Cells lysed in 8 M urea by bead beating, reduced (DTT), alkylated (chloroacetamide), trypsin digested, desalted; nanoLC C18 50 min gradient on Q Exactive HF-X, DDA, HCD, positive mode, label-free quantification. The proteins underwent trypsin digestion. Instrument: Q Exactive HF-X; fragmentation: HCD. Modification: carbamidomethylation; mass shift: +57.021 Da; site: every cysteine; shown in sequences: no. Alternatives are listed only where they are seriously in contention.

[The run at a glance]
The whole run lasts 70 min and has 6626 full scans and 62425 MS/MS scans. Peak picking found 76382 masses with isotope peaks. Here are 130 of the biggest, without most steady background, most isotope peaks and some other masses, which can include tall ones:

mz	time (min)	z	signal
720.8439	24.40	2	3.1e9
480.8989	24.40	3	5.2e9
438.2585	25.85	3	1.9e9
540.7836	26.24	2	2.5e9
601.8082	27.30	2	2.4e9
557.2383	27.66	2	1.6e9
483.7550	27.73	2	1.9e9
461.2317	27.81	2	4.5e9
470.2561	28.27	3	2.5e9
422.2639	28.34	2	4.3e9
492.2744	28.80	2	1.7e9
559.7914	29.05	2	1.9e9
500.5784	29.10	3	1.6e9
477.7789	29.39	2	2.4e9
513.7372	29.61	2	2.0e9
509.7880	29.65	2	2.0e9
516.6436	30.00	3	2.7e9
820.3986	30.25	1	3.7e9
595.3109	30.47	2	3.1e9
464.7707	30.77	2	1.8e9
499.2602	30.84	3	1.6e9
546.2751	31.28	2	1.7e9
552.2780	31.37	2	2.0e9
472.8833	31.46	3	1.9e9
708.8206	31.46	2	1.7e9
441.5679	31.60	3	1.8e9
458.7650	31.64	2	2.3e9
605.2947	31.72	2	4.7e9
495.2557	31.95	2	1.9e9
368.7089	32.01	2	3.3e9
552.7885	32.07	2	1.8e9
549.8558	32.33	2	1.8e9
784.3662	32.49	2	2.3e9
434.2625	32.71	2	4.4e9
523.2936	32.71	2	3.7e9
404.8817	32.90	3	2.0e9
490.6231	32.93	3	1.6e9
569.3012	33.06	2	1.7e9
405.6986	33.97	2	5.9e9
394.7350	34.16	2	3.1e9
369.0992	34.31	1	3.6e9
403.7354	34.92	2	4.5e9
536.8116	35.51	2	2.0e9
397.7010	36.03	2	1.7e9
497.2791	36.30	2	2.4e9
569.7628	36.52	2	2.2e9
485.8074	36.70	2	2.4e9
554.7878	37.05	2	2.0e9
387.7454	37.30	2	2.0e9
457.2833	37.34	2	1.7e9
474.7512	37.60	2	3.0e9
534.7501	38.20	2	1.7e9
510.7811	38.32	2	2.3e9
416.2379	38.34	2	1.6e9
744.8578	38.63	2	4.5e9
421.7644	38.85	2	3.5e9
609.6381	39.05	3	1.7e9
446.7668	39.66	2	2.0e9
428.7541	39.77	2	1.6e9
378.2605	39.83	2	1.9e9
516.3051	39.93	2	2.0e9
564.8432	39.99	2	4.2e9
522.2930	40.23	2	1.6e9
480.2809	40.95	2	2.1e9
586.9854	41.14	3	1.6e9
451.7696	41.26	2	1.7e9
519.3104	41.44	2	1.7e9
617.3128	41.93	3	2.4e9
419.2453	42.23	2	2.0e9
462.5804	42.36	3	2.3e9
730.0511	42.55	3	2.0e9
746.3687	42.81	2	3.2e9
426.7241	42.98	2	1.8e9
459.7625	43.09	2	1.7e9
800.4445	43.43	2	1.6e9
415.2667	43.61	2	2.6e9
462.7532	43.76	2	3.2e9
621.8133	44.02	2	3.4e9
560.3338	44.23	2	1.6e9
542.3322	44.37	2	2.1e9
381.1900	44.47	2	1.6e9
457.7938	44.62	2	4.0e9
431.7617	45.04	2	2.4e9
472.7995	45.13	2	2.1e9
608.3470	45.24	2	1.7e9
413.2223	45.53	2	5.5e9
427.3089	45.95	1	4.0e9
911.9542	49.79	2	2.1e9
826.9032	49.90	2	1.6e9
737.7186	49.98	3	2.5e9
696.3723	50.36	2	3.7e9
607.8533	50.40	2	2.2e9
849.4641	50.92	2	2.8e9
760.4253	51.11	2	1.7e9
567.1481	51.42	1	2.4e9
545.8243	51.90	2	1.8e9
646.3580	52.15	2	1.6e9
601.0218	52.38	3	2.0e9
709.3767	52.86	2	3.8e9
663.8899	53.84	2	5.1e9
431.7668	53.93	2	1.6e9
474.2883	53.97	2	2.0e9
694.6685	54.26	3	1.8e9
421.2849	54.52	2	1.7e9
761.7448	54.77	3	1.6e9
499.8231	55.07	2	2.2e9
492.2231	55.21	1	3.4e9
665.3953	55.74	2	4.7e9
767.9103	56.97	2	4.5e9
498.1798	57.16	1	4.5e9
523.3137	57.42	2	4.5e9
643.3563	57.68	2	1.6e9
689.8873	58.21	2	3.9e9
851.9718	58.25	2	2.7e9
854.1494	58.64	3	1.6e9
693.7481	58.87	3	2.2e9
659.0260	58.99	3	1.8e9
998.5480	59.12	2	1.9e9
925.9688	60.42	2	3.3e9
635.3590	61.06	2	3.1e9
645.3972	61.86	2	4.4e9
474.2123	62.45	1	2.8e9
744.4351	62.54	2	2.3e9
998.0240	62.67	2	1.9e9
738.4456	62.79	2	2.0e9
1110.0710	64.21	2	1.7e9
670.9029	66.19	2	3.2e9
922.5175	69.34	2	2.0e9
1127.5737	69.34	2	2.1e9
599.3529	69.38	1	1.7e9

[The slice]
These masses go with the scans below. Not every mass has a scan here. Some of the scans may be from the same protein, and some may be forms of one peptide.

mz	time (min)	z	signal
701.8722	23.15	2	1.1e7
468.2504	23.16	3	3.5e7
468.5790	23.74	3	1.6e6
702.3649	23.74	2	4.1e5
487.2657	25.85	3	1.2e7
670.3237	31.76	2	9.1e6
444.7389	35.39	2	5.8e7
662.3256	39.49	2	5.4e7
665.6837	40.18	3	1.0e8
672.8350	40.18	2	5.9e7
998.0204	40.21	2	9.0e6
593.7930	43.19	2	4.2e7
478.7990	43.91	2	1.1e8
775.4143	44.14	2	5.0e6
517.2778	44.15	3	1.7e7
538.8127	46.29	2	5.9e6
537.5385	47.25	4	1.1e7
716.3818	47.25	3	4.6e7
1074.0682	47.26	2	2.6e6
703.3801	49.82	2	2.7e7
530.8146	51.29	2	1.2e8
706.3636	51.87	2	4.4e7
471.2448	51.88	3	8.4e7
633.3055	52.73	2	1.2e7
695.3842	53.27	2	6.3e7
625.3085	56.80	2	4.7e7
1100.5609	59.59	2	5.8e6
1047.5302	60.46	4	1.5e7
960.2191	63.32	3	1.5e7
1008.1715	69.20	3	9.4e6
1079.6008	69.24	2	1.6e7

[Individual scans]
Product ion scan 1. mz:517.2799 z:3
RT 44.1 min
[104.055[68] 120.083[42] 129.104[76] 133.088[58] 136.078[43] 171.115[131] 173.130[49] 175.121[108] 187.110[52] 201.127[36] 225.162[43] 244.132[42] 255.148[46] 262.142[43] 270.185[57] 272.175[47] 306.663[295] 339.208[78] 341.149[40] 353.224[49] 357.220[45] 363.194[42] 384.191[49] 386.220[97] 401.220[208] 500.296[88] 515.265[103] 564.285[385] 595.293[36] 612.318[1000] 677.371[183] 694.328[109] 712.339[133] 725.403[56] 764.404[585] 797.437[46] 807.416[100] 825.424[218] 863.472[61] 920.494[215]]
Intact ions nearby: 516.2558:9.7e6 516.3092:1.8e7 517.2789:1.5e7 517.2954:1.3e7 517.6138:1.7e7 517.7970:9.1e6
Candidate: KYFDGTIIPENPR [99%]
From: Alanine--tRNA ligase (alaS, A0AAW9K365)
Fragment matches:
[104.055[68](?) 120.083[42](imm F) 129.104[76](?) 133.088[58](?) 136.078[43](imm Y) 171.115[131](?) 173.130[49](?) 175.121[108](y_1+) 187.110[52](?) 201.127[36](?) 225.162[43](?) 244.132[42](?) 255.148[46](y_2-NH3+) 262.142[43](?) 270.185[57](?) 272.175[47](y_2+) 306.663[295](y_5++) 339.208[78](?) 341.149[40](internal PEN) 353.224[49](?) 357.220[45](?) 363.194[42](?) 384.191[49](?) 386.220[97](y_3+) 401.220[208](?) 500.296[88](?) 515.265[103](y_4+) 564.285[385](?) 595.293[36](y_5-NH3+) 612.318[1000](y_5+) 677.371[183](?) 694.328[109](b_6-H2O+) 712.339[133](b_6+) 725.403[56](y_6+) 764.404[585](?) 797.437[46](?) 807.416[100](b_7-H2O+) 825.424[218](b_7+) 863.472[61](?) 920.494[215](b_8-H2O+)]
Probably co-isolated: LGVSIYPER (2+, m/z 517.30): b_2+ 171.115 | b_3+ 270.185 | b_4+ 357.220 | y_3+ 401.220 | y_4+ 564.285 | y_5+ 677.371 | y_6+ 764.404 | y_7+ 863.472

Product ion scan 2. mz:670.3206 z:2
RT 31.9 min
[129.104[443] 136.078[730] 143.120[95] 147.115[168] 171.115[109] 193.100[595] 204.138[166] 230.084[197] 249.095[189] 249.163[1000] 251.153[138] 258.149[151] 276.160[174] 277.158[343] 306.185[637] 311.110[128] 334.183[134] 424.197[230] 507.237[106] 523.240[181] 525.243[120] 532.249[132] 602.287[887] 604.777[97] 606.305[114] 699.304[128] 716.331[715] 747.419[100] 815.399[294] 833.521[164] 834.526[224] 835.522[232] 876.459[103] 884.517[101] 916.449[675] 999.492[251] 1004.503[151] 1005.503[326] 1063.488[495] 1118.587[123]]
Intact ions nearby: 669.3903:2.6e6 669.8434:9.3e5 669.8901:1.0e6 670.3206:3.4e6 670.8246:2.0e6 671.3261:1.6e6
Candidate: LYM[Oxidation]TVNPNDEK [99%]
From: Alanine--tRNA ligase (alaS, A0AAW9K365)
Fragment matches:
[129.104[443](y_1-H2O+) 136.078[730](imm Y) 143.120[95](?) 147.115[168](y_1+) 171.115[109](?) 193.100[595](?) 204.138[166](?) 230.084[197](?) 249.095[189](internal M[Oxidation]T) 249.163[1000](a_2+) 251.153[138](?) 258.149[151](y_2-H2O+) 276.160[174](y_2+) 277.158[343](b_2+) 306.185[637](?) 311.110[128](internal YM[Oxidation]) 334.183[134](?) 424.197[230](b_3+) 507.237[106](b_4-H2O+) 523.240[181](y_9-H2O++) 525.243[120](b_4+) 532.249[132](y_9++) 602.287[887](y_5+) 604.777[97](y_10-H2O++) 606.305[114](b_5-H2O+) 699.304[128](y_6-NH3+) 716.331[715](y_6+) 747.419[100](?) 815.399[294](y_7+) 833.521[164](?) 834.526[224](?) 835.522[232](?) 876.459[103](?) 884.517[101](?) 916.449[675](y_8+) 999.492[251](y_9-CH4SO+) 1004.503[151](?) 1005.503[326](?) 1063.488[495](y_9+) 1118.587[123](?)]

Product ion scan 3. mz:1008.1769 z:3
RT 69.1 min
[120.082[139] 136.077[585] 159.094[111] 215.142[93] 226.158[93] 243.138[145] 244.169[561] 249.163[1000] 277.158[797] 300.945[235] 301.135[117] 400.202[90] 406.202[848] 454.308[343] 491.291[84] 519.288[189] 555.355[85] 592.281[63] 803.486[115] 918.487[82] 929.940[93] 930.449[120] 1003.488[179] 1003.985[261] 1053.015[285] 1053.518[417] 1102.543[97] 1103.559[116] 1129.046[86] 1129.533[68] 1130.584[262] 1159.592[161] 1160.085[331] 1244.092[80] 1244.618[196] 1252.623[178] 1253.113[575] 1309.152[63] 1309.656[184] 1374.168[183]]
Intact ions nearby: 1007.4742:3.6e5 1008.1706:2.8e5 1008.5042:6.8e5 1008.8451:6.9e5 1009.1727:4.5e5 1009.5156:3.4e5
Candidate: YLEIWNVVFSEFNHNPDDTFTPLPK [99%]
From: Alanine--tRNA ligase (alaS, A0AAW9K365)
Fragment matches:
[120.082[139](imm F) 136.077[585](imm Y) 159.094[111](imm W) 215.142[93](internal LE-CO) 226.158[93](y_2-H2O+) 243.138[145](internal LE) 244.169[561](y_2+) 249.163[1000](a_2+) 277.158[797](b_2+) 300.945[235](?) 301.135[117](internal WN) 400.202[90](internal WNV) 406.202[848](b_3+) 454.308[343](y_4+) 491.291[84](a_4+) 519.288[189](b_4+) 555.355[85](y_5+) 592.281[63](?) 803.486[115](y_7+) 918.487[82](b_7+) 929.940[93](y_16++) 930.449[120](y_16++ 13C) 1003.488[179](y_17++) 1003.985[261](y_17++ 13C) 1053.015[285](y_18++) 1053.518[417](y_18++ 13C) 1102.543[97](y_19++) 1103.559[116](?) 1129.046[86](?) 1129.533[68](?) 1130.584[262](y_10+) 1159.592[161](y_20++) 1160.085[331](y_20++ 13C) 1244.092[80](y_21-NH3++) 1244.618[196](y_11+) 1252.623[178](y_21++) 1253.113[575](?) 1309.152[63](y_22++) 1309.656[184](y_22++ 13C) 1374.168[183](?)]

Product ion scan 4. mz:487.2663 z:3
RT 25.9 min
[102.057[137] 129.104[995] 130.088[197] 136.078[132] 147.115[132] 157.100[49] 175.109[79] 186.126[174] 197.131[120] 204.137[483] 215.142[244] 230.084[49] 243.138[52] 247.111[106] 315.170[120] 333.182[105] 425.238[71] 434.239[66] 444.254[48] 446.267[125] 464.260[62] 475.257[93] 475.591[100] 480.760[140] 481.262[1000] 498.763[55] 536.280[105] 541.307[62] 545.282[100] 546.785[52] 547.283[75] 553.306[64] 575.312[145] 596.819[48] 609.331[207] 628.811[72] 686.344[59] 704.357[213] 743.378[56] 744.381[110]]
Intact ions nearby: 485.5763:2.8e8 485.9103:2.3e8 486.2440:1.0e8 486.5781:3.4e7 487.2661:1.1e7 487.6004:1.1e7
Candidate: ELKEAGKEEIEGK [99%]
From: Alanine--tRNA ligase (alaS, A0AAW9K365)
Fragment matches:
[102.057[137](a_1+) 129.104[995](y_1-H2O+) 130.088[197](y_1-NH3+) 136.078[132](?) 147.115[132](y_1+) 157.100[49](?) 175.109[79](?) 186.126[174](y_2-H2O+) 197.131[120](?) 204.137[483](y_2+) 215.142[244](a_2+) 230.084[49](?) 243.138[52](b_2+) 247.111[106](?) 315.170[120](y_3-H2O+) 333.182[105](y_3+) 425.238[71](?) 434.239[66](b_8-H2O++) 444.254[48](y_12+++) 446.267[125](y_4+) 464.260[62](?) 475.257[93](?) 475.591[100](?) 480.760[140](y_9++) 481.262[1000](parent-H2O+++) 498.763[55](b_9-H2O++) 536.280[105](y_10-H2O++) 541.307[62](?) 545.282[100](y_10++) 546.785[52](?) 547.283[75](?) 553.306[64](b_5-H2O+) 575.312[145](y_5+) 596.819[48](?) 609.331[207](y_11++) 628.811[72](?) 686.344[59](y_6-H2O+) 704.357[213](y_6+) 743.378[56](?) 744.381[110](?)]

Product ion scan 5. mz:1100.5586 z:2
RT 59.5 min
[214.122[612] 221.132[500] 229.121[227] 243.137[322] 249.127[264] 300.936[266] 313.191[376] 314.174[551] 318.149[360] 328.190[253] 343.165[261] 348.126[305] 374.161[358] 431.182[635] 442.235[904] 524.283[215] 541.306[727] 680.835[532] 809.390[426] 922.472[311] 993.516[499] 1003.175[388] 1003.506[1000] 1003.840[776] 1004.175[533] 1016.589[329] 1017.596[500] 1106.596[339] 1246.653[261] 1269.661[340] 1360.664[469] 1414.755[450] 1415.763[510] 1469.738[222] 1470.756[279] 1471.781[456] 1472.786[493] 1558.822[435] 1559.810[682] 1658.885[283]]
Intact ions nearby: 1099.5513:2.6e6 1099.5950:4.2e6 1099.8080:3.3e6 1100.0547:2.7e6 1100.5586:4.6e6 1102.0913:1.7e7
Candidate: IEAVTSEEAYLALFEEQTR isolated at M+1 [90%]
From: Alanine--tRNA ligase (alaS, A0AAW9K365)
Fragment matches:
[214.122[612](?) 221.132[500](?) 229.121[227](?) 243.137[322](b_2+) 249.127[264](?) 300.936[266](?) 313.191[376](?) 314.174[551](b_3+) 318.149[360](?) 328.190[253](?) 343.165[261](?) 348.126[305](?) 374.161[358](?) 431.182[635](?) 442.235[904](?) 524.283[215](?) 541.306[727](?) 680.835[532](?) 809.390[426](y_6+) 922.472[311](y_7+) 993.516[499](y_8+) 1003.175[388](?) 1003.506[1000](?) 1003.840[776](?) 1004.175[533](?) 1016.589[329](?) 1017.596[500](?) 1106.596[339](y_9+) 1246.653[261](?) 1269.661[340](y_10+) 1360.664[469](?) 1414.755[450](?) 1415.763[510](?) 1469.738[222](y_12+) 1470.756[279](?) 1471.781[456](?) 1472.786[493](?) 1558.822[435](?) 1559.810[682](?) 1658.885[283](?)]

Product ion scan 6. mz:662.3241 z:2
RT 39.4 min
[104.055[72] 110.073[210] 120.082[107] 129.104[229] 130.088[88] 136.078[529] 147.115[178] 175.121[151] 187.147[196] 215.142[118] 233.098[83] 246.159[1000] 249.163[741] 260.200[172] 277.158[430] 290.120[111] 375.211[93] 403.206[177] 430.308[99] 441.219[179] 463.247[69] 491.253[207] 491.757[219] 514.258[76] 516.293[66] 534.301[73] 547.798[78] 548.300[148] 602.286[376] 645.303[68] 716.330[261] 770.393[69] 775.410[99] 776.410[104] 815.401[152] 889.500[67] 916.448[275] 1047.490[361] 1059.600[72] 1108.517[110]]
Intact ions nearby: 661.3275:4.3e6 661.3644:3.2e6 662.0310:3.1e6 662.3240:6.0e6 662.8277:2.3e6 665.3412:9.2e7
Against scan 2, this peptide measures about 15.99 Da lighter. The peaks in common include scan 2's b_2+, y_1+, y_5+, y_6+, y_7+ and y_8+. Shifted by that mass: that scan's y_9+ to 1047.490.
Candidate: LYMTVNPNDEK [99%]
From: Alanine--tRNA ligase (alaS, A0AAW9K365)
Fragment matches:
[104.055[72](imm M) 110.073[210](?) 120.082[107](?) 129.104[229](y_1-H2O+) 130.088[88](y_1-NH3+) 136.078[529](imm Y) 147.115[178](y_1+) 175.121[151](?) 187.147[196](?) 215.142[118](?) 233.098[83](internal MT) 246.159[1000](?) 249.163[741](a_2+) 260.200[172](?) 277.158[430](b_2+) 290.120[111](?) 375.211[93](?) 403.206[177](?) 430.308[99](?) 441.219[179](?) 463.247[69](?) 491.253[207](?) 491.757[219](?) 514.258[76](?) 516.293[66](?) 534.301[73](?) 547.798[78](?) 548.300[148](?) 602.286[376](y_5+) 645.303[68](?) 716.330[261](y_6+) 770.393[69](?) 775.410[99](?) 776.410[104](?) 815.401[152](y_7+) 889.500[67](?) 916.448[275](y_8+) 1047.490[361](y_9+) 1059.600[72](?) 1108.517[110](?)]

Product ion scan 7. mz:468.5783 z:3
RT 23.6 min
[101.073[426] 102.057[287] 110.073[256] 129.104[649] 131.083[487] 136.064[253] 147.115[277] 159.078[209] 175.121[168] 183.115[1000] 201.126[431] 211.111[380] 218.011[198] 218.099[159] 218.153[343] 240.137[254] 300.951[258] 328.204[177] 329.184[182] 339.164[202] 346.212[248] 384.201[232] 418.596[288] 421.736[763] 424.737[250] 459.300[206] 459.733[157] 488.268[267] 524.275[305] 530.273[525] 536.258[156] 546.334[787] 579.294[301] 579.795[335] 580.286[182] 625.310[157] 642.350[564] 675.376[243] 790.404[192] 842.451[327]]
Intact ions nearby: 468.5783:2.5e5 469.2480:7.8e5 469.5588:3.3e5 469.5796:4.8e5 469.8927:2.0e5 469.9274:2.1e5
Candidate: EVQKEN[Deamidated]ESLQAK [98%]
From: Alanine--tRNA ligase (alaS, A0AAW9K365)
Fragment matches:
[101.073[426](imm Q) 102.057[287](a_1+) 110.073[256](?) 129.104[649](y_1-H2O+) 131.083[487](?) 136.064[253](?) 147.115[277](y_1+) 159.078[209](?) 175.121[168](?) 183.115[1000](?) 201.126[431](a_2+) 211.111[380](b_2-H2O+) 218.011[198](?) 218.099[159](?) 218.153[343](y_2+) 240.137[254](?) 300.951[258](?) 328.204[177](y_3-H2O+) 329.184[182](a_3+) 339.164[202](?) 346.212[248](y_3+) 384.201[232](?) 418.596[288](?) 421.736[763](?) 424.737[250](?) 459.300[206](y_4+) 459.733[157](?) 488.268[267](?) 524.275[305](y_9++) 530.273[525](?) 536.258[156](?) 546.334[787](y_5+) 579.294[301](y_10-H2O++) 579.795[335](y_10-NH3++) 580.286[182](?) 625.310[157](?) 642.350[564](?) 675.376[243](y_6+) 790.404[192](y_7+) 842.451[327](?)]

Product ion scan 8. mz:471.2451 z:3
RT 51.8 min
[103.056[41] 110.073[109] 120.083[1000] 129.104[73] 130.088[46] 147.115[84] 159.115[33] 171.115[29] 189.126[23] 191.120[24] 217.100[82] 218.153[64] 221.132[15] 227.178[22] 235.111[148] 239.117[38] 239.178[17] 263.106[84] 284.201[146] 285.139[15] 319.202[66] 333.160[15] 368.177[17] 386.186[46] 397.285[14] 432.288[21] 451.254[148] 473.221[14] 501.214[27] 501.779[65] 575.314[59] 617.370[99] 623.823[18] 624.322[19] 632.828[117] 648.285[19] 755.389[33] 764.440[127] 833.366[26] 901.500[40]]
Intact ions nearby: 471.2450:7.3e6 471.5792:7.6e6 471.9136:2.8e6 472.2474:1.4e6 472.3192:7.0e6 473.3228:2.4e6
Candidate: FDFTHFGQITAK [99%]
From: Alanine--tRNA ligase (alaS, A0AAW9K365)
Fragment matches:
[103.056[41](?) 110.073[109](imm H) 120.083[1000](imm F) 129.104[73](y_1-H2O+) 130.088[46](y_1-NH3+) 147.115[84](y_1+) 159.115[33](?) 171.115[29](?) 189.126[23](?) 191.120[24](?) 217.100[82](?) 218.153[64](y_2+) 221.132[15](?) 227.178[22](?) 235.111[148](a_2+) 239.117[38](internal TH) 239.178[17](?) 263.106[84](b_2+) 284.201[146](?) 285.139[15](internal HF) 319.202[66](y_3+) 333.160[15](internal FGQ) 368.177[17](internal FTH-H2O) 386.186[46](internal FTH) 397.285[14](?) 432.288[21](y_4+) 451.254[148](y_8++) 473.221[14](?) 501.214[27](internal DFTH) 501.779[65](y_9++) 575.314[59](y_10++) 617.370[99](y_6+) 623.823[18](y_11-H2O++) 624.322[19](y_11-H2O++ 13C) 632.828[117](y_11++) 648.285[19](b_5+) 755.389[33](?) 764.440[127](y_7+) 833.366[26](?) 901.500[40](y_8+)]

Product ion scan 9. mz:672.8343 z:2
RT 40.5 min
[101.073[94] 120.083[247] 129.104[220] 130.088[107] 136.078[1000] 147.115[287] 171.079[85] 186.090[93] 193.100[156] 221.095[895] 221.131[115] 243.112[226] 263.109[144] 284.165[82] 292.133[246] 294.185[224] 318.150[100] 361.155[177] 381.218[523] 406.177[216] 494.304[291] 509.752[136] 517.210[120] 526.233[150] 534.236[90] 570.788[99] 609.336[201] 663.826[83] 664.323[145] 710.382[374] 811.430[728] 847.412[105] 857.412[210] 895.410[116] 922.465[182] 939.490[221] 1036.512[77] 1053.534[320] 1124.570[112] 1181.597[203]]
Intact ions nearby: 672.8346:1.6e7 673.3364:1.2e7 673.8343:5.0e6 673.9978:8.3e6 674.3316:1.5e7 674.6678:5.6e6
Candidate: YGANQTTDISFK [99%]
From: Alanine--tRNA ligase (alaS, A0AAW9K365)
Fragment matches:
[101.073[94](imm Q) 120.083[247](imm F) 129.104[220](y_1-H2O+) 130.088[107](y_1-NH3+) 136.078[1000](imm Y) 147.115[287](y_1+) 171.079[85](?) 186.090[93](internal AN) 193.100[156](a_2+) 221.095[895](b_2+) 221.131[115](?) 243.112[226](internal NQ) 263.109[144](?) 284.165[82](?) 292.133[246](b_3+) 294.185[224](y_2+) 318.150[100](?) 361.155[177](?) 381.218[523](y_3+) 406.177[216](b_4+) 494.304[291](y_4+) 509.752[136](?) 517.210[120](b_5-NH3+) 526.233[150](?) 534.236[90](b_5+) 570.788[99](?) 609.336[201](y_5+) 663.826[83](parent-H2O++) 664.323[145](parent-NH3++) 710.382[374](y_6+) 811.430[728](y_7+) 847.412[105](?) 857.412[210](?) 895.410[116](?) 922.465[182](y_8-NH3+) 939.490[221](y_8+) 1036.512[77](y_9-NH3+) 1053.534[320](y_9+) 1124.570[112](y_10+) 1181.597[203](y_11+)]

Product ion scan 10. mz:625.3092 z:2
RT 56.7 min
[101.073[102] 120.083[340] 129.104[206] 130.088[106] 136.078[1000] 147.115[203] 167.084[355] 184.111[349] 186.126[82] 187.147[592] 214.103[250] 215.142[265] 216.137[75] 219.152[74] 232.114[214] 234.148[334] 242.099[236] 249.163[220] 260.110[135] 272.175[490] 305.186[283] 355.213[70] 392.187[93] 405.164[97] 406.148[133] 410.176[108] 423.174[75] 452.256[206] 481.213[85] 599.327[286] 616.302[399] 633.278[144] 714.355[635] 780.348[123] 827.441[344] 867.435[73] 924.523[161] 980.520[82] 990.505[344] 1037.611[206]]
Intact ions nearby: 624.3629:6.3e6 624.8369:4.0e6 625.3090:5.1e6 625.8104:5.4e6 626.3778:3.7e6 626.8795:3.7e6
Candidate: QMYIDFFASK [99%]
From: Alanine--tRNA ligase (alaS, A0AAW9K365)
Fragment matches:
[101.073[102](a_1+) 120.083[340](imm F) 129.104[206](y_1-H2O+) 130.088[106](y_1-NH3+) 136.078[1000](imm Y) 147.115[203](y_1+) 167.084[355](?) 184.111[349](?) 186.126[82](?) 187.147[592](?) 214.103[250](?) 215.142[265](?) 216.137[75](y_2-H2O+) 219.152[74](?) 232.114[214](a_2+) 234.148[334](y_2+) 242.099[236](b_2-H2O+) 249.163[220](?) 260.110[135](b_2+) 272.175[490](?) 305.186[283](y_3+) 355.213[70](?) 392.187[93](internal YID) 405.164[97](b_3-H2O+) 406.148[133](b_3-NH3+) 410.176[108](internal DFF) 423.174[75](b_3+) 452.256[206](y_4+) 481.213[85](internal DFFA) 599.327[286](y_5+) 616.302[399](parent-H2O++) 633.278[144](b_5-H2O+) 714.355[635](y_6+) 780.348[123](b_6-H2O+) 827.441[344](y_7+) 867.435[73](?) 924.523[161](?) 980.520[82](?) 990.505[344](y_8+) 1037.611[206](?)]

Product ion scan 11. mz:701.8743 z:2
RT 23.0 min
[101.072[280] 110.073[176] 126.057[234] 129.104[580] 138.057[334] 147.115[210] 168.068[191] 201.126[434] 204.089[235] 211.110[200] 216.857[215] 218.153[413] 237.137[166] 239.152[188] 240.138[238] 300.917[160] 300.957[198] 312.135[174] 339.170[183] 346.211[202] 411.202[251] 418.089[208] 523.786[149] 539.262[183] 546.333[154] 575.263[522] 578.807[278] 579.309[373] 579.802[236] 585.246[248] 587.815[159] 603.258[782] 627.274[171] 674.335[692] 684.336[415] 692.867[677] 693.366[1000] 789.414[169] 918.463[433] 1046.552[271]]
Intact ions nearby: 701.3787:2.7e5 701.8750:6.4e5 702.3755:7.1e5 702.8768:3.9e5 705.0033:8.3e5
Compared with scan 7, the neutral mass is about 0.98 Da lighter. The peaks in common include scan 7's y_1+, y_2+, y_3+ and y_5+. Shifted by that mass, divided by the ion's charge: that scan's y_7+ to 789.414, y_9++ to 523.786.
Candidate: EVQKENESLQAK [99%]
From: Alanine--tRNA ligase (alaS, A0AAW9K365)
Fragment matches:
[101.072[280](imm Q) 110.073[176](?) 126.057[234](?) 129.104[580](y_1-H2O+) 138.057[334](?) 147.115[210](y_1+) 168.068[191](?) 201.126[434](a_2+) 204.089[235](?) 211.110[200](b_2-H2O+) 216.857[215](?) 218.153[413](y_2+) 237.137[166](?) 239.152[188](?) 240.138[238](?) 300.917[160](?) 300.957[198](?) 312.135[174](?) 339.170[183](b_3-H2O+) 346.211[202](y_3+) 411.202[251](?) 418.089[208](?) 523.786[149](y_9++) 539.262[183](?) 546.333[154](y_5+) 575.263[522](?) 578.807[278](y_10-H2O++) 579.309[373](y_10-NH3++) 579.802[236](?) 585.246[248](?) 587.815[159](y_10++) 603.258[782](?) 627.274[171](?) 674.335[692](?) 684.336[415](?) 692.867[677](parent-H2O++) 693.366[1000](parent-NH3++) 789.414[169](y_7+) 918.463[433](y_8+) 1046.552[271](y_9+)]

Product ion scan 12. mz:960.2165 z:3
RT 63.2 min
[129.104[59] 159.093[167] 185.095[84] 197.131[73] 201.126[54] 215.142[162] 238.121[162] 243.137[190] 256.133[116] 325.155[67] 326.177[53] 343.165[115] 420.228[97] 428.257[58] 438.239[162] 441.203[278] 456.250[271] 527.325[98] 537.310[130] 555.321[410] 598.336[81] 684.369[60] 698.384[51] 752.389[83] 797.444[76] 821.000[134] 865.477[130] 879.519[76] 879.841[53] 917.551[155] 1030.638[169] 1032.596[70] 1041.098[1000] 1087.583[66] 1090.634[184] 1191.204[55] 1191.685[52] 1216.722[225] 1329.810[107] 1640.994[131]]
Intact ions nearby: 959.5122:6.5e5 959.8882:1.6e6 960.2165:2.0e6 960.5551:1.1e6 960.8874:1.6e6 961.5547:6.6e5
Candidate: IEPSASLVPVEDPTLLWINSGVATLKK isolated at M+1 [90%]
From: Alanine--tRNA ligase (alaS, A0AAW9K365)
Fragment matches:
[129.104[59](y_1-H2O+) 159.093[167](imm W) 185.095[84](internal PS) 197.131[73](internal VP) 201.126[54](internal SL) 215.142[162](a_2+) 238.121[162](internal PSA-H2O) 243.137[190](b_2+) 256.133[116](internal PSA) 325.155[67](?) 326.177[53](internal PVE) 343.165[115](internal PSAS) 420.228[97](?) 428.257[58](?) 438.239[162](?) 441.203[278](internal PVED) 456.250[271](internal PSASL) 527.325[98](?) 537.310[130](?) 555.321[410](internal PSASLV) 598.336[81](?) 684.369[60](?) 698.384[51](b_7+) 752.389[83](?) 797.444[76](b_8+) 821.000[134](y_15++) 865.477[130](?) 879.519[76](?) 879.841[53](?) 917.551[155](y_9+) 1030.638[169](y_10+) 1032.596[70](?) 1041.098[1000](y_19++) 1087.583[66](?) 1090.634[184](y_20++) 1191.204[55](?) 1191.685[52](?) 1216.722[225](y_11+) 1329.810[107](y_12+) 1640.994[131](y_15+)]

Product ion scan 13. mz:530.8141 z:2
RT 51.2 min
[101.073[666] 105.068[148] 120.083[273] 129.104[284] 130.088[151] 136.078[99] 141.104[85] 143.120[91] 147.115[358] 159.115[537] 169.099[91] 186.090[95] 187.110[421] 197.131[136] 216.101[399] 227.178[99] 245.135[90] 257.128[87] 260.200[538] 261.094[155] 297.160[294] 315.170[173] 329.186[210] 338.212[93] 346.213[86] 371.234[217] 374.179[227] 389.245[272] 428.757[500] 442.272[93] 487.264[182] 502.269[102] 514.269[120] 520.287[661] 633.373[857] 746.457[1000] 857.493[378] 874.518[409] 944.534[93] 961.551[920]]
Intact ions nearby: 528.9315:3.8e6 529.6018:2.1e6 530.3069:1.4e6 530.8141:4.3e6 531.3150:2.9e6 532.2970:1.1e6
Candidate: VSQLLMELK [99%]
From: Alanine--tRNA ligase (alaS, A0AAW9K365)
Fragment matches:
[101.073[666](imm Q) 105.068[148](?) 120.083[273](?) 129.104[284](y_1-H2O+) 130.088[151](y_1-NH3+) 136.078[99](?) 141.104[85](?) 143.120[91](?) 147.115[358](y_1+) 159.115[537](a_2+) 169.099[91](b_2-H2O+) 186.090[95](?) 187.110[421](b_2+) 197.131[136](?) 216.101[399](internal SQ) 227.178[99](internal LL) 245.135[90](internal LM) 257.128[87](?) 260.200[538](y_2+) 261.094[155](internal ME) 297.160[294](b_3-H2O+) 315.170[173](b_3+) 329.186[210](internal SQL) 338.212[93](?) 346.213[86](?) 371.234[217](y_3-H2O+) 374.179[227](internal LME) 389.245[272](y_3+) 428.757[500](y_7-H2O++) 442.272[93](internal SQLL) 487.264[182](internal LLME) 502.269[102](?) 514.269[120](?) 520.287[661](y_4+) 633.373[857](y_5+) 746.457[1000](y_6+) 857.493[378](y_7-NH3+) 874.518[409](y_7+) 944.534[93](?) 961.551[920](y_8+)]

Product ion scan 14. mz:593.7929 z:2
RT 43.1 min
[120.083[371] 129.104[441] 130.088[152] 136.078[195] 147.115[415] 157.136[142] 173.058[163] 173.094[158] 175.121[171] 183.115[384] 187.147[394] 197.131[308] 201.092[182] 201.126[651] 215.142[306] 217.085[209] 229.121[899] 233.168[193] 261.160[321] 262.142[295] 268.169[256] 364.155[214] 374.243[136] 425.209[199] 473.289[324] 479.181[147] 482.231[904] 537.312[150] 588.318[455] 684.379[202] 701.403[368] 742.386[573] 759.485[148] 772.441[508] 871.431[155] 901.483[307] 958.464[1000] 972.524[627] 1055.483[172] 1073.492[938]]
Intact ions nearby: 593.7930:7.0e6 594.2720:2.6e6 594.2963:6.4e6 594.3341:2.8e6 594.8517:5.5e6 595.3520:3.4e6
Candidate: IDSEFIGYDK [99%]
From: Alanine--tRNA ligase (alaS, A0AAW9K365)
Fragment matches:
[120.083[371](imm F) 129.104[441](y_1-H2O+) 130.088[152](y_1-NH3+) 136.078[195](imm Y) 147.115[415](y_1+) 157.136[142](?) 173.058[163](?) 173.094[158](?) 175.121[171](?) 183.115[384](?) 187.147[394](?) 197.131[308](?) 201.092[182](?) 201.126[651](a_2+) 215.142[306](?) 217.085[209](internal SE) 229.121[899](b_2+) 233.168[193](?) 261.160[321](?) 262.142[295](y_2+) 268.169[256](?) 364.155[214](internal SEF) 374.243[136](?) 425.209[199](y_3+) 473.289[324](?) 479.181[147](internal DSEF) 482.231[904](y_4+) 537.312[150](?) 588.318[455](?) 684.379[202](?) 701.403[368](?) 742.386[573](y_6+) 759.485[148](?) 772.441[508](?) 871.431[155](y_7+) 901.483[307](?) 958.464[1000](y_8+) 972.524[627](?) 1055.483[172](y_9-H2O+) 1073.492[938](y_9+)]
Probably co-isolated: LTAEAIDAGGIR (2+, m/z 593.83): y_1+ 175.121 | b_2+ 215.142 | y_5+ 473.289 | y_6+ 588.318 | y_7+ 701.403 | y_8+ 772.441 | y_9+ 901.483 | y_10+ 972.524

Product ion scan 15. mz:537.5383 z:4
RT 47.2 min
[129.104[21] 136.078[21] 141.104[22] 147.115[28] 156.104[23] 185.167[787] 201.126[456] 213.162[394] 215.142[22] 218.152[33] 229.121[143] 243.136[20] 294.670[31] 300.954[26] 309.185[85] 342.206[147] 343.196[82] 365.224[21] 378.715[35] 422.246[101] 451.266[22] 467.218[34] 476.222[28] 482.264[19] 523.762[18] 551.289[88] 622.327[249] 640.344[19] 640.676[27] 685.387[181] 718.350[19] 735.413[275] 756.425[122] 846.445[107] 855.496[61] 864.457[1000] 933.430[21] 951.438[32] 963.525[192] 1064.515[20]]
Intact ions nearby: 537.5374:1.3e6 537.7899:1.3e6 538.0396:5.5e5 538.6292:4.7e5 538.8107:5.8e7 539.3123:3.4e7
Candidate: DILGDHANQAGSLVAPHYLR [90%]
From: Alanine--tRNA ligase (alaS, A0AAW9K365)
Fragment matches:
[129.104[21](?) 136.078[21](imm Y) 141.104[22](?) 147.115[28](?) 156.104[23](?) 185.167[787](?) 201.126[456](a_2+) 213.162[394](?) 215.142[22](?) 218.152[33](?) 229.121[143](b_2+) 243.136[20](?) 294.670[31](y_4++) 300.954[26](?) 309.185[85](?) 342.206[147](b_3+) 343.196[82](y_5++) 365.224[21](?) 378.715[35](y_6++) 422.246[101](?) 451.266[22](y_3+) 467.218[34](?) 476.222[28](?) 482.264[19](?) 523.762[18](?) 551.289[88](?) 622.327[249](?) 640.344[19](y_18+++) 640.676[27](y_18+++ 13C) 685.387[181](y_5+) 718.350[19](?) 735.413[275](?) 756.425[122](y_6+) 846.445[107](?) 855.496[61](y_7+) 864.457[1000](?) 933.430[21](?) 951.438[32](?) 963.525[192](?) 1064.515[20](?)]

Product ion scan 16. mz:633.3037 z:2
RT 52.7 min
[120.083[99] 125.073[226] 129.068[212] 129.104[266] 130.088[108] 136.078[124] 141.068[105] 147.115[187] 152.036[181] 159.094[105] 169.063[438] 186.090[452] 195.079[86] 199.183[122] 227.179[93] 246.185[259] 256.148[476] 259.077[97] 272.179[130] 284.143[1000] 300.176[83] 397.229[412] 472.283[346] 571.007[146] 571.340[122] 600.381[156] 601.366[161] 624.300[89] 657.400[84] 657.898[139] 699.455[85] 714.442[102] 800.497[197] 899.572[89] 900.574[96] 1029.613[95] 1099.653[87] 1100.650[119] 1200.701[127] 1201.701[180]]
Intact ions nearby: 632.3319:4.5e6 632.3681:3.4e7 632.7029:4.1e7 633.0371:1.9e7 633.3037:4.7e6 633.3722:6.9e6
Candidate: QM[Oxidation]YIDFFASK [60%]; alternatively other [40%]
From: Alanine--tRNA ligase (alaS, A0AAW9K365), if the peptide is right
Fragment matches:
[120.083[99](imm F) 125.073[226](?) 129.068[212](?) 129.104[266](y_1-H2O+) 130.088[108](y_1-NH3+) 136.078[124](imm Y) 141.068[105](?) 147.115[187](y_1+) 152.036[181](?) 159.094[105](?) 169.063[438](?) 186.090[452](?) 195.079[86](?) 199.183[122](?) 227.179[93](?) 246.185[259](?) 256.148[476](?) 259.077[97](b_2-NH3+) 272.179[130](?) 284.143[1000](?) 300.176[83](?) 397.229[412](?) 472.283[346](?) 571.007[146](?) 571.340[122](?) 600.381[156](?) 601.366[161](?) 624.300[89](parent-H2O++) 657.400[84](?) 657.898[139](?) 699.455[85](?) 714.442[102](?) 800.497[197](?) 899.572[89](?) 900.574[96](?) 1029.613[95](?) 1099.653[87](?) 1100.650[119](?) 1200.701[127](?) 1201.701[180](?)]

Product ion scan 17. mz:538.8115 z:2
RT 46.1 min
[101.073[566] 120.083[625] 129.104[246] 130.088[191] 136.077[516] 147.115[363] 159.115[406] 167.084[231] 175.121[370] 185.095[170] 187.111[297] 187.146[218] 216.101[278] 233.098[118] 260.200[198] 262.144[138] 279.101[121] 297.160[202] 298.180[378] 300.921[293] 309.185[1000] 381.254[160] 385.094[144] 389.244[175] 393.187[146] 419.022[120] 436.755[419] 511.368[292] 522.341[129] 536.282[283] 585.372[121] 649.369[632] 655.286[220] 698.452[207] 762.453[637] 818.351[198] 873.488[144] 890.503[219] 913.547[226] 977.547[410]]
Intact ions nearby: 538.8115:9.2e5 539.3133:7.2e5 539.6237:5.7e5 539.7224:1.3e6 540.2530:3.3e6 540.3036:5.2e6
Against scan 13, this peptide measures about 15.99 Da heavier. Shared peaks include that scan's b_2+, y_1+, y_2+ and y_3+. Moved by the same mass: that scan's y_4+ to 536.282, y_5+ to 649.369, y_6+ to 762.453, y_8+ to 977.547.
Candidate: VSQLLM[Oxidation]ELK [99%]
From: Alanine--tRNA ligase (alaS, A0AAW9K365)
Fragment matches:
[101.073[566](imm Q) 120.083[625](?) 129.104[246](y_1-H2O+) 130.088[191](y_1-NH3+) 136.077[516](?) 147.115[363](y_1+) 159.115[406](a_2+) 167.084[231](?) 175.121[370](?) 185.095[170](?) 187.111[297](b_2+) 187.146[218](?) 216.101[278](?) 233.098[118](?) 260.200[198](y_2+) 262.144[138](?) 279.101[121](?) 297.160[202](b_3-H2O+) 298.180[378](?) 300.921[293](?) 309.185[1000](?) 381.254[160](?) 385.094[144](?) 389.244[175](y_3+) 393.187[146](?) 419.022[120](?) 436.755[419](y_7-H2O++) 511.368[292](?) 522.341[129](?) 536.282[283](y_4+) 585.372[121](y_5-CH4SO+) 649.369[632](y_5+) 655.286[220](?) 698.452[207](y_6-CH4SO+) 762.453[637](y_6+) 818.351[198](?) 873.488[144](y_7-NH3+) 890.503[219](?) 913.547[226](y_8-CH4SO+) 977.547[410](y_8+)]

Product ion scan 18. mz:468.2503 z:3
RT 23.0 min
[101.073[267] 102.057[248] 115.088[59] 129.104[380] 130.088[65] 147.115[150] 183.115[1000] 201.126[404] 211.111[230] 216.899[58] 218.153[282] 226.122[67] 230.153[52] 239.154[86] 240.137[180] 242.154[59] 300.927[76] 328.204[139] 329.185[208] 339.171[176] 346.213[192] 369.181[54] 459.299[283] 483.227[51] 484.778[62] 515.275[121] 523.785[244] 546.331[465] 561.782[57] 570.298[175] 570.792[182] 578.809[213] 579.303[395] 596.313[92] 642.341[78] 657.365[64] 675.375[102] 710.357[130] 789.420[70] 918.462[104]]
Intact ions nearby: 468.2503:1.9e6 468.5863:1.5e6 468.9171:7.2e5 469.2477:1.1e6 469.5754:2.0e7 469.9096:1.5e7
The same neutral mass as scan 11, at another charge and at about the same time. Shared peaks include scan 11's y_1+, y_2+, y_3+, y_5+, y_7+, y_8+ and y_9++.
Candidate: EVQKENESLQAK [99%]
From: Alanine--tRNA ligase (alaS, A0AAW9K365)
Fragment matches:
[101.073[267](imm Q) 102.057[248](a_1+) 115.088[59](?) 129.104[380](y_1-H2O+) 130.088[65](y_1-NH3+) 147.115[150](y_1+) 183.115[1000](?) 201.126[404](a_2+) 211.111[230](b_2-H2O+) 216.899[58](?) 218.153[282](y_2+) 226.122[67](?) 230.153[52](y_4++) 239.154[86](?) 240.137[180](?) 242.154[59](internal LQ) 300.927[76](?) 328.204[139](y_3-H2O+) 329.185[208](a_3+) 339.171[176](b_3-H2O+) 346.213[192](y_3+) 369.181[54](?) 459.299[283](y_4+) 483.227[51](?) 484.778[62](?) 515.275[121](y_9-NH3++) 523.785[244](y_9++) 546.331[465](y_5+) 561.782[57](?) 570.298[175](?) 570.792[182](?) 578.809[213](y_10-H2O++) 579.303[395](y_10-NH3++) 596.313[92](b_5-H2O+) 642.341[78](?) 657.365[64](y_6-H2O+) 675.375[102](y_6+) 710.357[130](b_6-H2O+) 789.420[70](y_7+) 918.462[104](y_8+)]

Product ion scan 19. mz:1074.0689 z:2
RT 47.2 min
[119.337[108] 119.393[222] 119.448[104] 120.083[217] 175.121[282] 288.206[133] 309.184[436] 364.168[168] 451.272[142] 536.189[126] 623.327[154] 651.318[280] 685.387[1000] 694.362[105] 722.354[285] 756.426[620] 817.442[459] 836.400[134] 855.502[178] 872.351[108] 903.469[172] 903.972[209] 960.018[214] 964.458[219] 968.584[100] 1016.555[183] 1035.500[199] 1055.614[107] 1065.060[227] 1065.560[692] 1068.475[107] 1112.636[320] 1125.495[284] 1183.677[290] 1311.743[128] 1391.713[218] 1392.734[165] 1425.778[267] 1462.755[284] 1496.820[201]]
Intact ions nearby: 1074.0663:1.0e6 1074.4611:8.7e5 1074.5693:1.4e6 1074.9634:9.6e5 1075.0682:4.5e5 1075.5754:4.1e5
Same neutral mass as scan 15, at another charge and at about the same time. The peaks in common include scan 15's y_3+, y_5+, y_6+ and y_7+.
Candidate: DILGDHANQAGSLVAPHYLR [99%]
From: Alanine--tRNA ligase (alaS, A0AAW9K365)
Fragment matches:
[119.337[108](?) 119.393[222](?) 119.448[104](?) 120.083[217](?) 175.121[282](y_1+) 288.206[133](y_2+) 309.184[436](?) 364.168[168](?) 451.272[142](y_3+) 536.189[126](?) 623.327[154](a_6+) 651.318[280](b_6+) 685.387[1000](y_5+) 694.362[105](a_7+) 722.354[285](b_7+) 756.426[620](y_6+) 817.442[459](y_15++) 836.400[134](b_8+) 855.502[178](y_7+) 872.351[108](?) 903.469[172](y_17++) 903.972[209](y_17++ 13C) 960.018[214](y_18++) 964.458[219](b_9+) 968.584[100](y_8+) 1016.555[183](y_19++) 1035.500[199](b_10+) 1055.614[107](y_9+) 1065.060[227](parent-H2O++) 1065.560[692](parent-NH3++) 1068.475[107](?) 1112.636[320](y_10+) 1125.495[284](?) 1183.677[290](y_11+) 1311.743[128](y_12+) 1391.713[218](b_14+) 1392.734[165](?) 1425.778[267](y_13+) 1462.755[284](b_15+) 1496.820[201](y_14+)]

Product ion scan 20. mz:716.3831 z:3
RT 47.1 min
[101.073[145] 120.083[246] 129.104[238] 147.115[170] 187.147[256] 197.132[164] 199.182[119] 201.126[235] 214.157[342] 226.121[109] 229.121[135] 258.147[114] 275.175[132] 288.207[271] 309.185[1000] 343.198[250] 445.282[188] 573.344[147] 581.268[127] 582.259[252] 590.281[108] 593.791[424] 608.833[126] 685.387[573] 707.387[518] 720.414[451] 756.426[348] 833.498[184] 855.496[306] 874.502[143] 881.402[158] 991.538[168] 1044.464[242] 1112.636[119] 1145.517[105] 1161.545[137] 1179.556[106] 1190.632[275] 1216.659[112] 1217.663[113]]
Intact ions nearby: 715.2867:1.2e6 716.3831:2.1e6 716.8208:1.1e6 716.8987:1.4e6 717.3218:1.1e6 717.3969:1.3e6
The same neutral mass as scan 15, at another charge and at about the same time. Shared peaks include scan 15's b_2+, y_5+, y_5++, y_6+ and y_7+.
Candidate: DILGDHANQAGSLVAPHYLR [90%]
From: Alanine--tRNA ligase (alaS, A0AAW9K365)
Fragment matches:
[101.073[145](imm Q) 120.083[246](?) 129.104[238](?) 147.115[170](?) 187.147[256](?) 197.132[164](?) 199.182[119](?) 201.126[235](a_2+) 214.157[342](?) 226.121[109](?) 229.121[135](b_2+) 258.147[114](internal GSL) 275.175[132](?) 288.207[271](y_2+) 309.185[1000](?) 343.198[250](y_5++) 445.282[188](?) 573.344[147](?) 581.268[127](?) 582.259[252](?) 590.281[108](b_12++) 593.791[424](?) 608.833[126](?) 685.387[573](y_5+) 707.387[518](?) 720.414[451](?) 756.426[348](y_6+) 833.498[184](?) 855.496[306](y_7+) 874.502[143](?) 881.402[158](?) 991.538[168](?) 1044.464[242](?) 1112.636[119](y_10+) 1145.517[105](?) 1161.545[137](b_12-H2O+) 1179.556[106](b_12+) 1190.632[275](?) 1216.659[112](?) 1217.663[113](?)]

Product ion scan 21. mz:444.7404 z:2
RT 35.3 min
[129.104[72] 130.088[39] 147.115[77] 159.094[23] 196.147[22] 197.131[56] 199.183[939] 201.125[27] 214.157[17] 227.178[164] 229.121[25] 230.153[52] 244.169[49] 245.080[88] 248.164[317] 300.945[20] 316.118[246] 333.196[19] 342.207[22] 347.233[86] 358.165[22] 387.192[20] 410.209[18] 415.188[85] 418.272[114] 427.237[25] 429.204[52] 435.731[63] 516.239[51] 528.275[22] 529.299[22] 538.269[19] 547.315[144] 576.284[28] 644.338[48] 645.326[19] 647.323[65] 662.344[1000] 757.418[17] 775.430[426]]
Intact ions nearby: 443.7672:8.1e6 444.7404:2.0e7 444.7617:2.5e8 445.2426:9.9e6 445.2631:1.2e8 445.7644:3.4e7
Candidate: QLADQWK [90%]
From: Alanine--tRNA ligase (alaS, A0AAW9K365)
Fragment matches:
[129.104[72](?) 130.088[39](y_1-NH3+) 147.115[77](y_1+) 159.094[23](imm W) 196.147[22](?) 197.131[56](?) 199.183[939](?) 201.125[27](?) 214.157[17](a_2+) 227.178[164](?) 229.121[25](?) 230.153[52](?) 244.169[49](?) 245.080[88](?) 248.164[317](?) 300.945[20](?) 316.118[246](?) 333.196[19](y_2+) 342.207[22](?) 347.233[86](?) 358.165[22](?) 387.192[20](?) 410.209[18](b_4-H2O+) 415.188[85](?) 418.272[114](?) 427.237[25](?) 429.204[52](?) 435.731[63](parent-H2O++) 516.239[51](?) 528.275[22](?) 529.299[22](?) 538.269[19](b_5-H2O+) 547.315[144](?) 576.284[28](y_4+) 644.338[48](?) 645.326[19](?) 647.323[65](y_5+) 662.344[1000](?) 757.418[17](?) 775.430[426](?)]

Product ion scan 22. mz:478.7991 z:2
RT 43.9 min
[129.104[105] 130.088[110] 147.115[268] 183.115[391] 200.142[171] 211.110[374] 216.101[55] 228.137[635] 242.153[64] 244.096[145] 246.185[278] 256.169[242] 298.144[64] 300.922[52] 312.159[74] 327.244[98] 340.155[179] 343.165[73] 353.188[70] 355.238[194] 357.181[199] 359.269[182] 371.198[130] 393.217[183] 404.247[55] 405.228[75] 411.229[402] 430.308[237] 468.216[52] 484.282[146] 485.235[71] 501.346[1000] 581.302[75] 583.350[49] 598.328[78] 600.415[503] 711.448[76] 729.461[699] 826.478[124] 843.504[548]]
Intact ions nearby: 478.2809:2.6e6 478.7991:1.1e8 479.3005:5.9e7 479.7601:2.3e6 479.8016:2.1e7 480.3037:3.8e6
Candidate: LNEVAALVK [99%]
From: Alanine--tRNA ligase (alaS, A0AAW9K365)
Fragment matches:
[129.104[105](y_1-H2O+) 130.088[110](y_1-NH3+) 147.115[268](y_1+) 183.115[391](?) 200.142[171](a_2+) 211.110[374](b_2-NH3+) 216.101[55](internal NE-CO) 228.137[635](b_2+) 242.153[64](internal VAA) 244.096[145](internal NE) 246.185[278](y_2+) 256.169[242](internal AAL) 298.144[64](?) 300.922[52](?) 312.159[74](?) 327.244[98](?) 340.155[179](b_3-NH3+) 343.165[73](internal NEV) 353.188[70](?) 355.238[194](internal VAAL) 357.181[199](b_3+) 359.269[182](y_3+) 371.198[130](internal EVAA) 393.217[183](?) 404.247[55](?) 405.228[75](?) 411.229[402](?) 430.308[237](y_4+) 468.216[52](?) 484.282[146](?) 485.235[71](?) 501.346[1000](y_5+) 581.302[75](b_6-NH3+) 583.350[49](?) 598.328[78](b_6+) 600.415[503](y_6+) 711.448[76](y_7-H2O+) 729.461[699](y_7+) 826.478[124](y_8-NH3+) 843.504[548](y_8+)]

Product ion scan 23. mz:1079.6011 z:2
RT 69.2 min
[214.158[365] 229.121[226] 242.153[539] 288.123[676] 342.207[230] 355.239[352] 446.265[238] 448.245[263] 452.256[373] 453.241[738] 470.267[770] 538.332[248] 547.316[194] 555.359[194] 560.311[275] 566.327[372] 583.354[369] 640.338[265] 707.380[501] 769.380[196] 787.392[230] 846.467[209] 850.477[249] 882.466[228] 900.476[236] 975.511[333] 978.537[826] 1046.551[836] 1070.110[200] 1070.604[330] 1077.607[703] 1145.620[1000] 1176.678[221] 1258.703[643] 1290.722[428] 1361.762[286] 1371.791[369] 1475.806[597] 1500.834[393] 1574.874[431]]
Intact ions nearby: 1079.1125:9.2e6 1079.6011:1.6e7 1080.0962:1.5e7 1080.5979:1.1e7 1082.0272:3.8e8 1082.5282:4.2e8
Candidate: TDAVGTLELIVAEDALVDSVK [90%]
From: Alanine--tRNA ligase (alaS, A0AAW9K365)
Fragment matches:
[214.158[365](?) 229.121[226](?) 242.153[539](?) 288.123[676](b_3+) 342.207[230](?) 355.239[352](?) 446.265[238](?) 448.245[263](y_4+) 452.256[373](?) 453.241[738](?) 470.267[770](?) 538.332[248](?) 547.316[194](y_5+) 555.359[194](?) 560.311[275](?) 566.327[372](?) 583.354[369](?) 640.338[265](b_7-H2O+) 707.380[501](?) 769.380[196](b_8-H2O+) 787.392[230](b_8+) 846.467[209](y_8+) 850.477[249](?) 882.466[228](b_9-H2O+) 900.476[236](b_9+) 975.511[333](y_9+) 978.537[826](?) 1046.551[836](y_10+) 1070.110[200](?) 1070.604[330](?) 1077.607[703](?) 1145.620[1000](y_11+) 1176.678[221](?) 1258.703[643](y_12+) 1290.722[428](?) 1361.762[286](?) 1371.791[369](y_13+) 1475.806[597](?) 1500.834[393](y_14+) 1574.874[431](?)]

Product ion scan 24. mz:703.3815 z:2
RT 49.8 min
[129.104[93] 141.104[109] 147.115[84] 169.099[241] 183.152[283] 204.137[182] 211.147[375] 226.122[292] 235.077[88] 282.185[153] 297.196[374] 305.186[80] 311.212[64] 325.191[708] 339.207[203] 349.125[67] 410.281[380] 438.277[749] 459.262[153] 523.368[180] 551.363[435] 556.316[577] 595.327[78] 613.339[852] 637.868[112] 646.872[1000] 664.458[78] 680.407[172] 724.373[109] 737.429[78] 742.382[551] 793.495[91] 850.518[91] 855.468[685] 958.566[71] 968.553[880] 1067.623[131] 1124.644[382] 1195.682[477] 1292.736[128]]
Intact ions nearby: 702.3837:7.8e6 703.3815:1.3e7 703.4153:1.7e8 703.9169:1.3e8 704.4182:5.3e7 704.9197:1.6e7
Candidate: SM[Oxidation]NVQTGLLADIK [90%]
From: Alanine--tRNA ligase (alaS, A0AAW9K365)
Fragment matches:
[129.104[93](y_1-H2O+) 141.104[109](?) 147.115[84](y_1+) 169.099[241](?) 183.152[283](?) 204.137[182](?) 211.147[375](?) 226.122[292](?) 235.077[88](b_2+) 282.185[153](?) 297.196[374](?) 305.186[80](?) 311.212[64](?) 325.191[708](?) 339.207[203](?) 349.125[67](?) 410.281[380](?) 438.277[749](?) 459.262[153](?) 523.368[180](?) 551.363[435](?) 556.316[577](?) 595.327[78](?) 613.339[852](?) 637.868[112](?) 646.872[1000](?) 664.458[78](?) 680.407[172](?) 724.373[109](?) 737.429[78](?) 742.382[551](?) 793.495[91](?) 850.518[91](?) 855.468[685](?) 958.566[71](y_9+) 968.553[880](?) 1067.623[131](?) 1124.644[382](?) 1195.682[477](?) 1292.736[128](?)]

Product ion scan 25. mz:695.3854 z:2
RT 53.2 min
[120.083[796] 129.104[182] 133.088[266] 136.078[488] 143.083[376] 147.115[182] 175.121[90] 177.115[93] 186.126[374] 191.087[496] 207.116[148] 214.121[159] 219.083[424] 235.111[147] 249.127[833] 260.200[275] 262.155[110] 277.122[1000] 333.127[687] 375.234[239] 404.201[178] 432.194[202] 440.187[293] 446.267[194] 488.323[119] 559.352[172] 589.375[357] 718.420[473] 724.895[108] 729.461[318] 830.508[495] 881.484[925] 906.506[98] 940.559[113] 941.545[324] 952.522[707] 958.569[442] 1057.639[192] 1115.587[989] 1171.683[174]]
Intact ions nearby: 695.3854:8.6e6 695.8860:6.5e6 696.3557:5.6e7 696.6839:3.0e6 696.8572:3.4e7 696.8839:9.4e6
Compared with scan 24, the neutral mass is about 15.99 Da lighter. Shared peaks include that scan's y_1+ and y_9+. Moved by the same mass: that scan's b_2+ to 219.083.
Candidate: SMNVQTGLLADIK [99%]
From: Alanine--tRNA ligase (alaS, A0AAW9K365)
Fragment matches:
[120.083[796](?) 129.104[182](y_1-H2O+) 133.088[266](?) 136.078[488](?) 143.083[376](?) 147.115[182](y_1+) 175.121[90](?) 177.115[93](?) 186.126[374](?) 191.087[496](a_2+) 207.116[148](?) 214.121[159](?) 219.083[424](b_2+) 235.111[147](?) 249.127[833](?) 260.200[275](y_2+) 262.155[110](?) 277.122[1000](?) 333.127[687](b_3+) 375.234[239](?) 404.201[178](a_4+) 432.194[202](b_4+) 440.187[293](?) 446.267[194](y_4+) 488.323[119](?) 559.352[172](y_5+) 589.375[357](?) 718.420[473](?) 724.895[108](?) 729.461[318](y_7+) 830.508[495](y_8+) 881.484[925](?) 906.506[98](?) 940.559[113](y_9-H2O+) 941.545[324](y_9-NH3+) 952.522[707](?) 958.569[442](y_9+) 1057.639[192](y_10+) 1115.587[989](?) 1171.683[174](y_11+)]
Probably co-isolated: FEYAYETILSR (2+, m/z 696.35): y_1+ 175.121 | y_2+ 262.155 | b_2+ 277.122 | b_3+ 440.187 | y_4+ 488.323 | y_5+ 589.375 | y_6+ 718.420 | y_7+ 881.484 | y_8+ 952.522 | y_9+ 1115.587

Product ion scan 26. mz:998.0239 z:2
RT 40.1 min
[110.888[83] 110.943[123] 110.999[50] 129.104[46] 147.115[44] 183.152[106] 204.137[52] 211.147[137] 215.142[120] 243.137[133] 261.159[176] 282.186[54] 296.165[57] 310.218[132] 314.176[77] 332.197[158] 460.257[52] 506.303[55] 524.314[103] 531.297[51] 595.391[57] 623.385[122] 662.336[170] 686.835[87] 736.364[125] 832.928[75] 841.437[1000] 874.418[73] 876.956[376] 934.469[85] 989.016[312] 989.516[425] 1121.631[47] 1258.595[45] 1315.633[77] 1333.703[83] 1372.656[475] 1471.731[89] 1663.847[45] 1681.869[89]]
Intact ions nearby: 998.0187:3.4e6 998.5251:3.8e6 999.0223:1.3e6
Candidate: EIAPLVGGGGGGRPDMAQAGGK [99%]
From: Alanine--tRNA ligase (alaS, A0AAW9K365)
Fragment matches:
[110.888[83](?) 110.943[123](?) 110.999[50](?) 129.104[46](y_1-H2O+) 147.115[44](y_1+) 183.152[106](internal PL-CO) 204.137[52](y_2+) 211.147[137](internal PL) 215.142[120](a_2+) 243.137[133](b_2+) 261.159[176](y_3+) 282.186[54](internal IAP) 296.165[57](b_3-H2O+) 310.218[132](internal PLV) 314.176[77](b_3+) 332.197[158](y_4+) 460.257[52](y_5+) 506.303[55](b_5-H2O+) 524.314[103](b_5+) 531.297[51](y_6+) 595.391[57](a_6+) 623.385[122](b_6+) 662.336[170](y_7+) 686.835[87](y_16++) 736.364[125](y_17++) 832.928[75](y_19-NH3++) 841.437[1000](y_19++) 874.418[73](y_9+) 876.956[376](y_20++) 934.469[85](?) 989.016[312](parent-H2O++) 989.516[425](parent-NH3++) 1121.631[47](b_13+) 1258.595[45](?) 1315.633[77](y_15+) 1333.703[83](b_15+) 1372.656[475](y_16+) 1471.731[89](y_17+) 1663.847[45](b_18+) 1681.869[89](y_19+)]

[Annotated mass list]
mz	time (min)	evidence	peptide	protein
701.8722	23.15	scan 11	EVQKENESLQAK	alaS
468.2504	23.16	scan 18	EVQKENESLQAK	alaS
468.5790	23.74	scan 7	EVQKEN[Deamidated]ESLQAK	alaS
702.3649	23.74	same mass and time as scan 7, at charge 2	EVQKEN[Deamidated]ESLQAK	alaS
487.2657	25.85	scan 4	ELKEAGKEEIEGK	alaS
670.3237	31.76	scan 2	LYM[Oxidation]TVNPNDEK	alaS
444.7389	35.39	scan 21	QLADQWK	alaS
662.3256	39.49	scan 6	LYMTVNPNDEK	alaS
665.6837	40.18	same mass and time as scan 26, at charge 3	EIAPLVGGGGGGRPDMAQAGGK	alaS
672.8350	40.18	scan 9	YGANQTTDISFK	alaS
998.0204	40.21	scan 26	EIAPLVGGGGGGRPDMAQAGGK	alaS
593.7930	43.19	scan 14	IDSEFIGYDK	alaS
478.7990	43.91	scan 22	LNEVAALVK	alaS
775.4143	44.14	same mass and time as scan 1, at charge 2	KYFDGTIIPENPR	alaS
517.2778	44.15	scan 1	KYFDGTIIPENPR	alaS
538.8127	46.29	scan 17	VSQLLM[Oxidation]ELK	alaS
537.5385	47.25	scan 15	DILGDHANQAGSLVAPHYLR	alaS
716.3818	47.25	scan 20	DILGDHANQAGSLVAPHYLR	alaS
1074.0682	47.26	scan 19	DILGDHANQAGSLVAPHYLR	alaS
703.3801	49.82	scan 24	SM[Oxidation]NVQTGLLADIK	alaS
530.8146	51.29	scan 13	VSQLLMELK	alaS
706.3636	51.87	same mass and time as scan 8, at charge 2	FDFTHFGQITAK	alaS
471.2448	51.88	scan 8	FDFTHFGQITAK	alaS
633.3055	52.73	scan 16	QM[Oxidation]YIDFFASK (uncertain)	alaS, if the peptide is right
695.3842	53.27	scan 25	SMNVQTGLLADIK	alaS
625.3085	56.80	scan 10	QMYIDFFASK	alaS
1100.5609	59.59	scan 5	IEAVTSEEAYLALFEEQTR isolated at M+1	alaS
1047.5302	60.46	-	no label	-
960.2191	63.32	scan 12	IEPSASLVPVEDPTLLWINSGVATLKK isolated at M+1	alaS
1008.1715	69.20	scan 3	YLEIWNVVFSEFNHNPDDTFTPLPK	alaS
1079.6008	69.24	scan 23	TDAVGTLELIVAEDALVDSVK	alaS

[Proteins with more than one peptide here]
- Scans 1, 2, 3, 4, 5, 6, 7, 8, 9, 10, 11, 12, 13, 14, 15, 17, 18, 19, 20, 21, 22, 23, 24, 25 and 26: 18 peptides of Alanine--tRNA ligase (alaS, A0AAW9K365). These scans cover residues 11-20, 24-62, 125-135, 198-222, 266-277, 379-391, 443-486, 580-611, 699-726, 737-757, 793-799 and 840-861 of its 881 residues. Scan 16 may belong here too.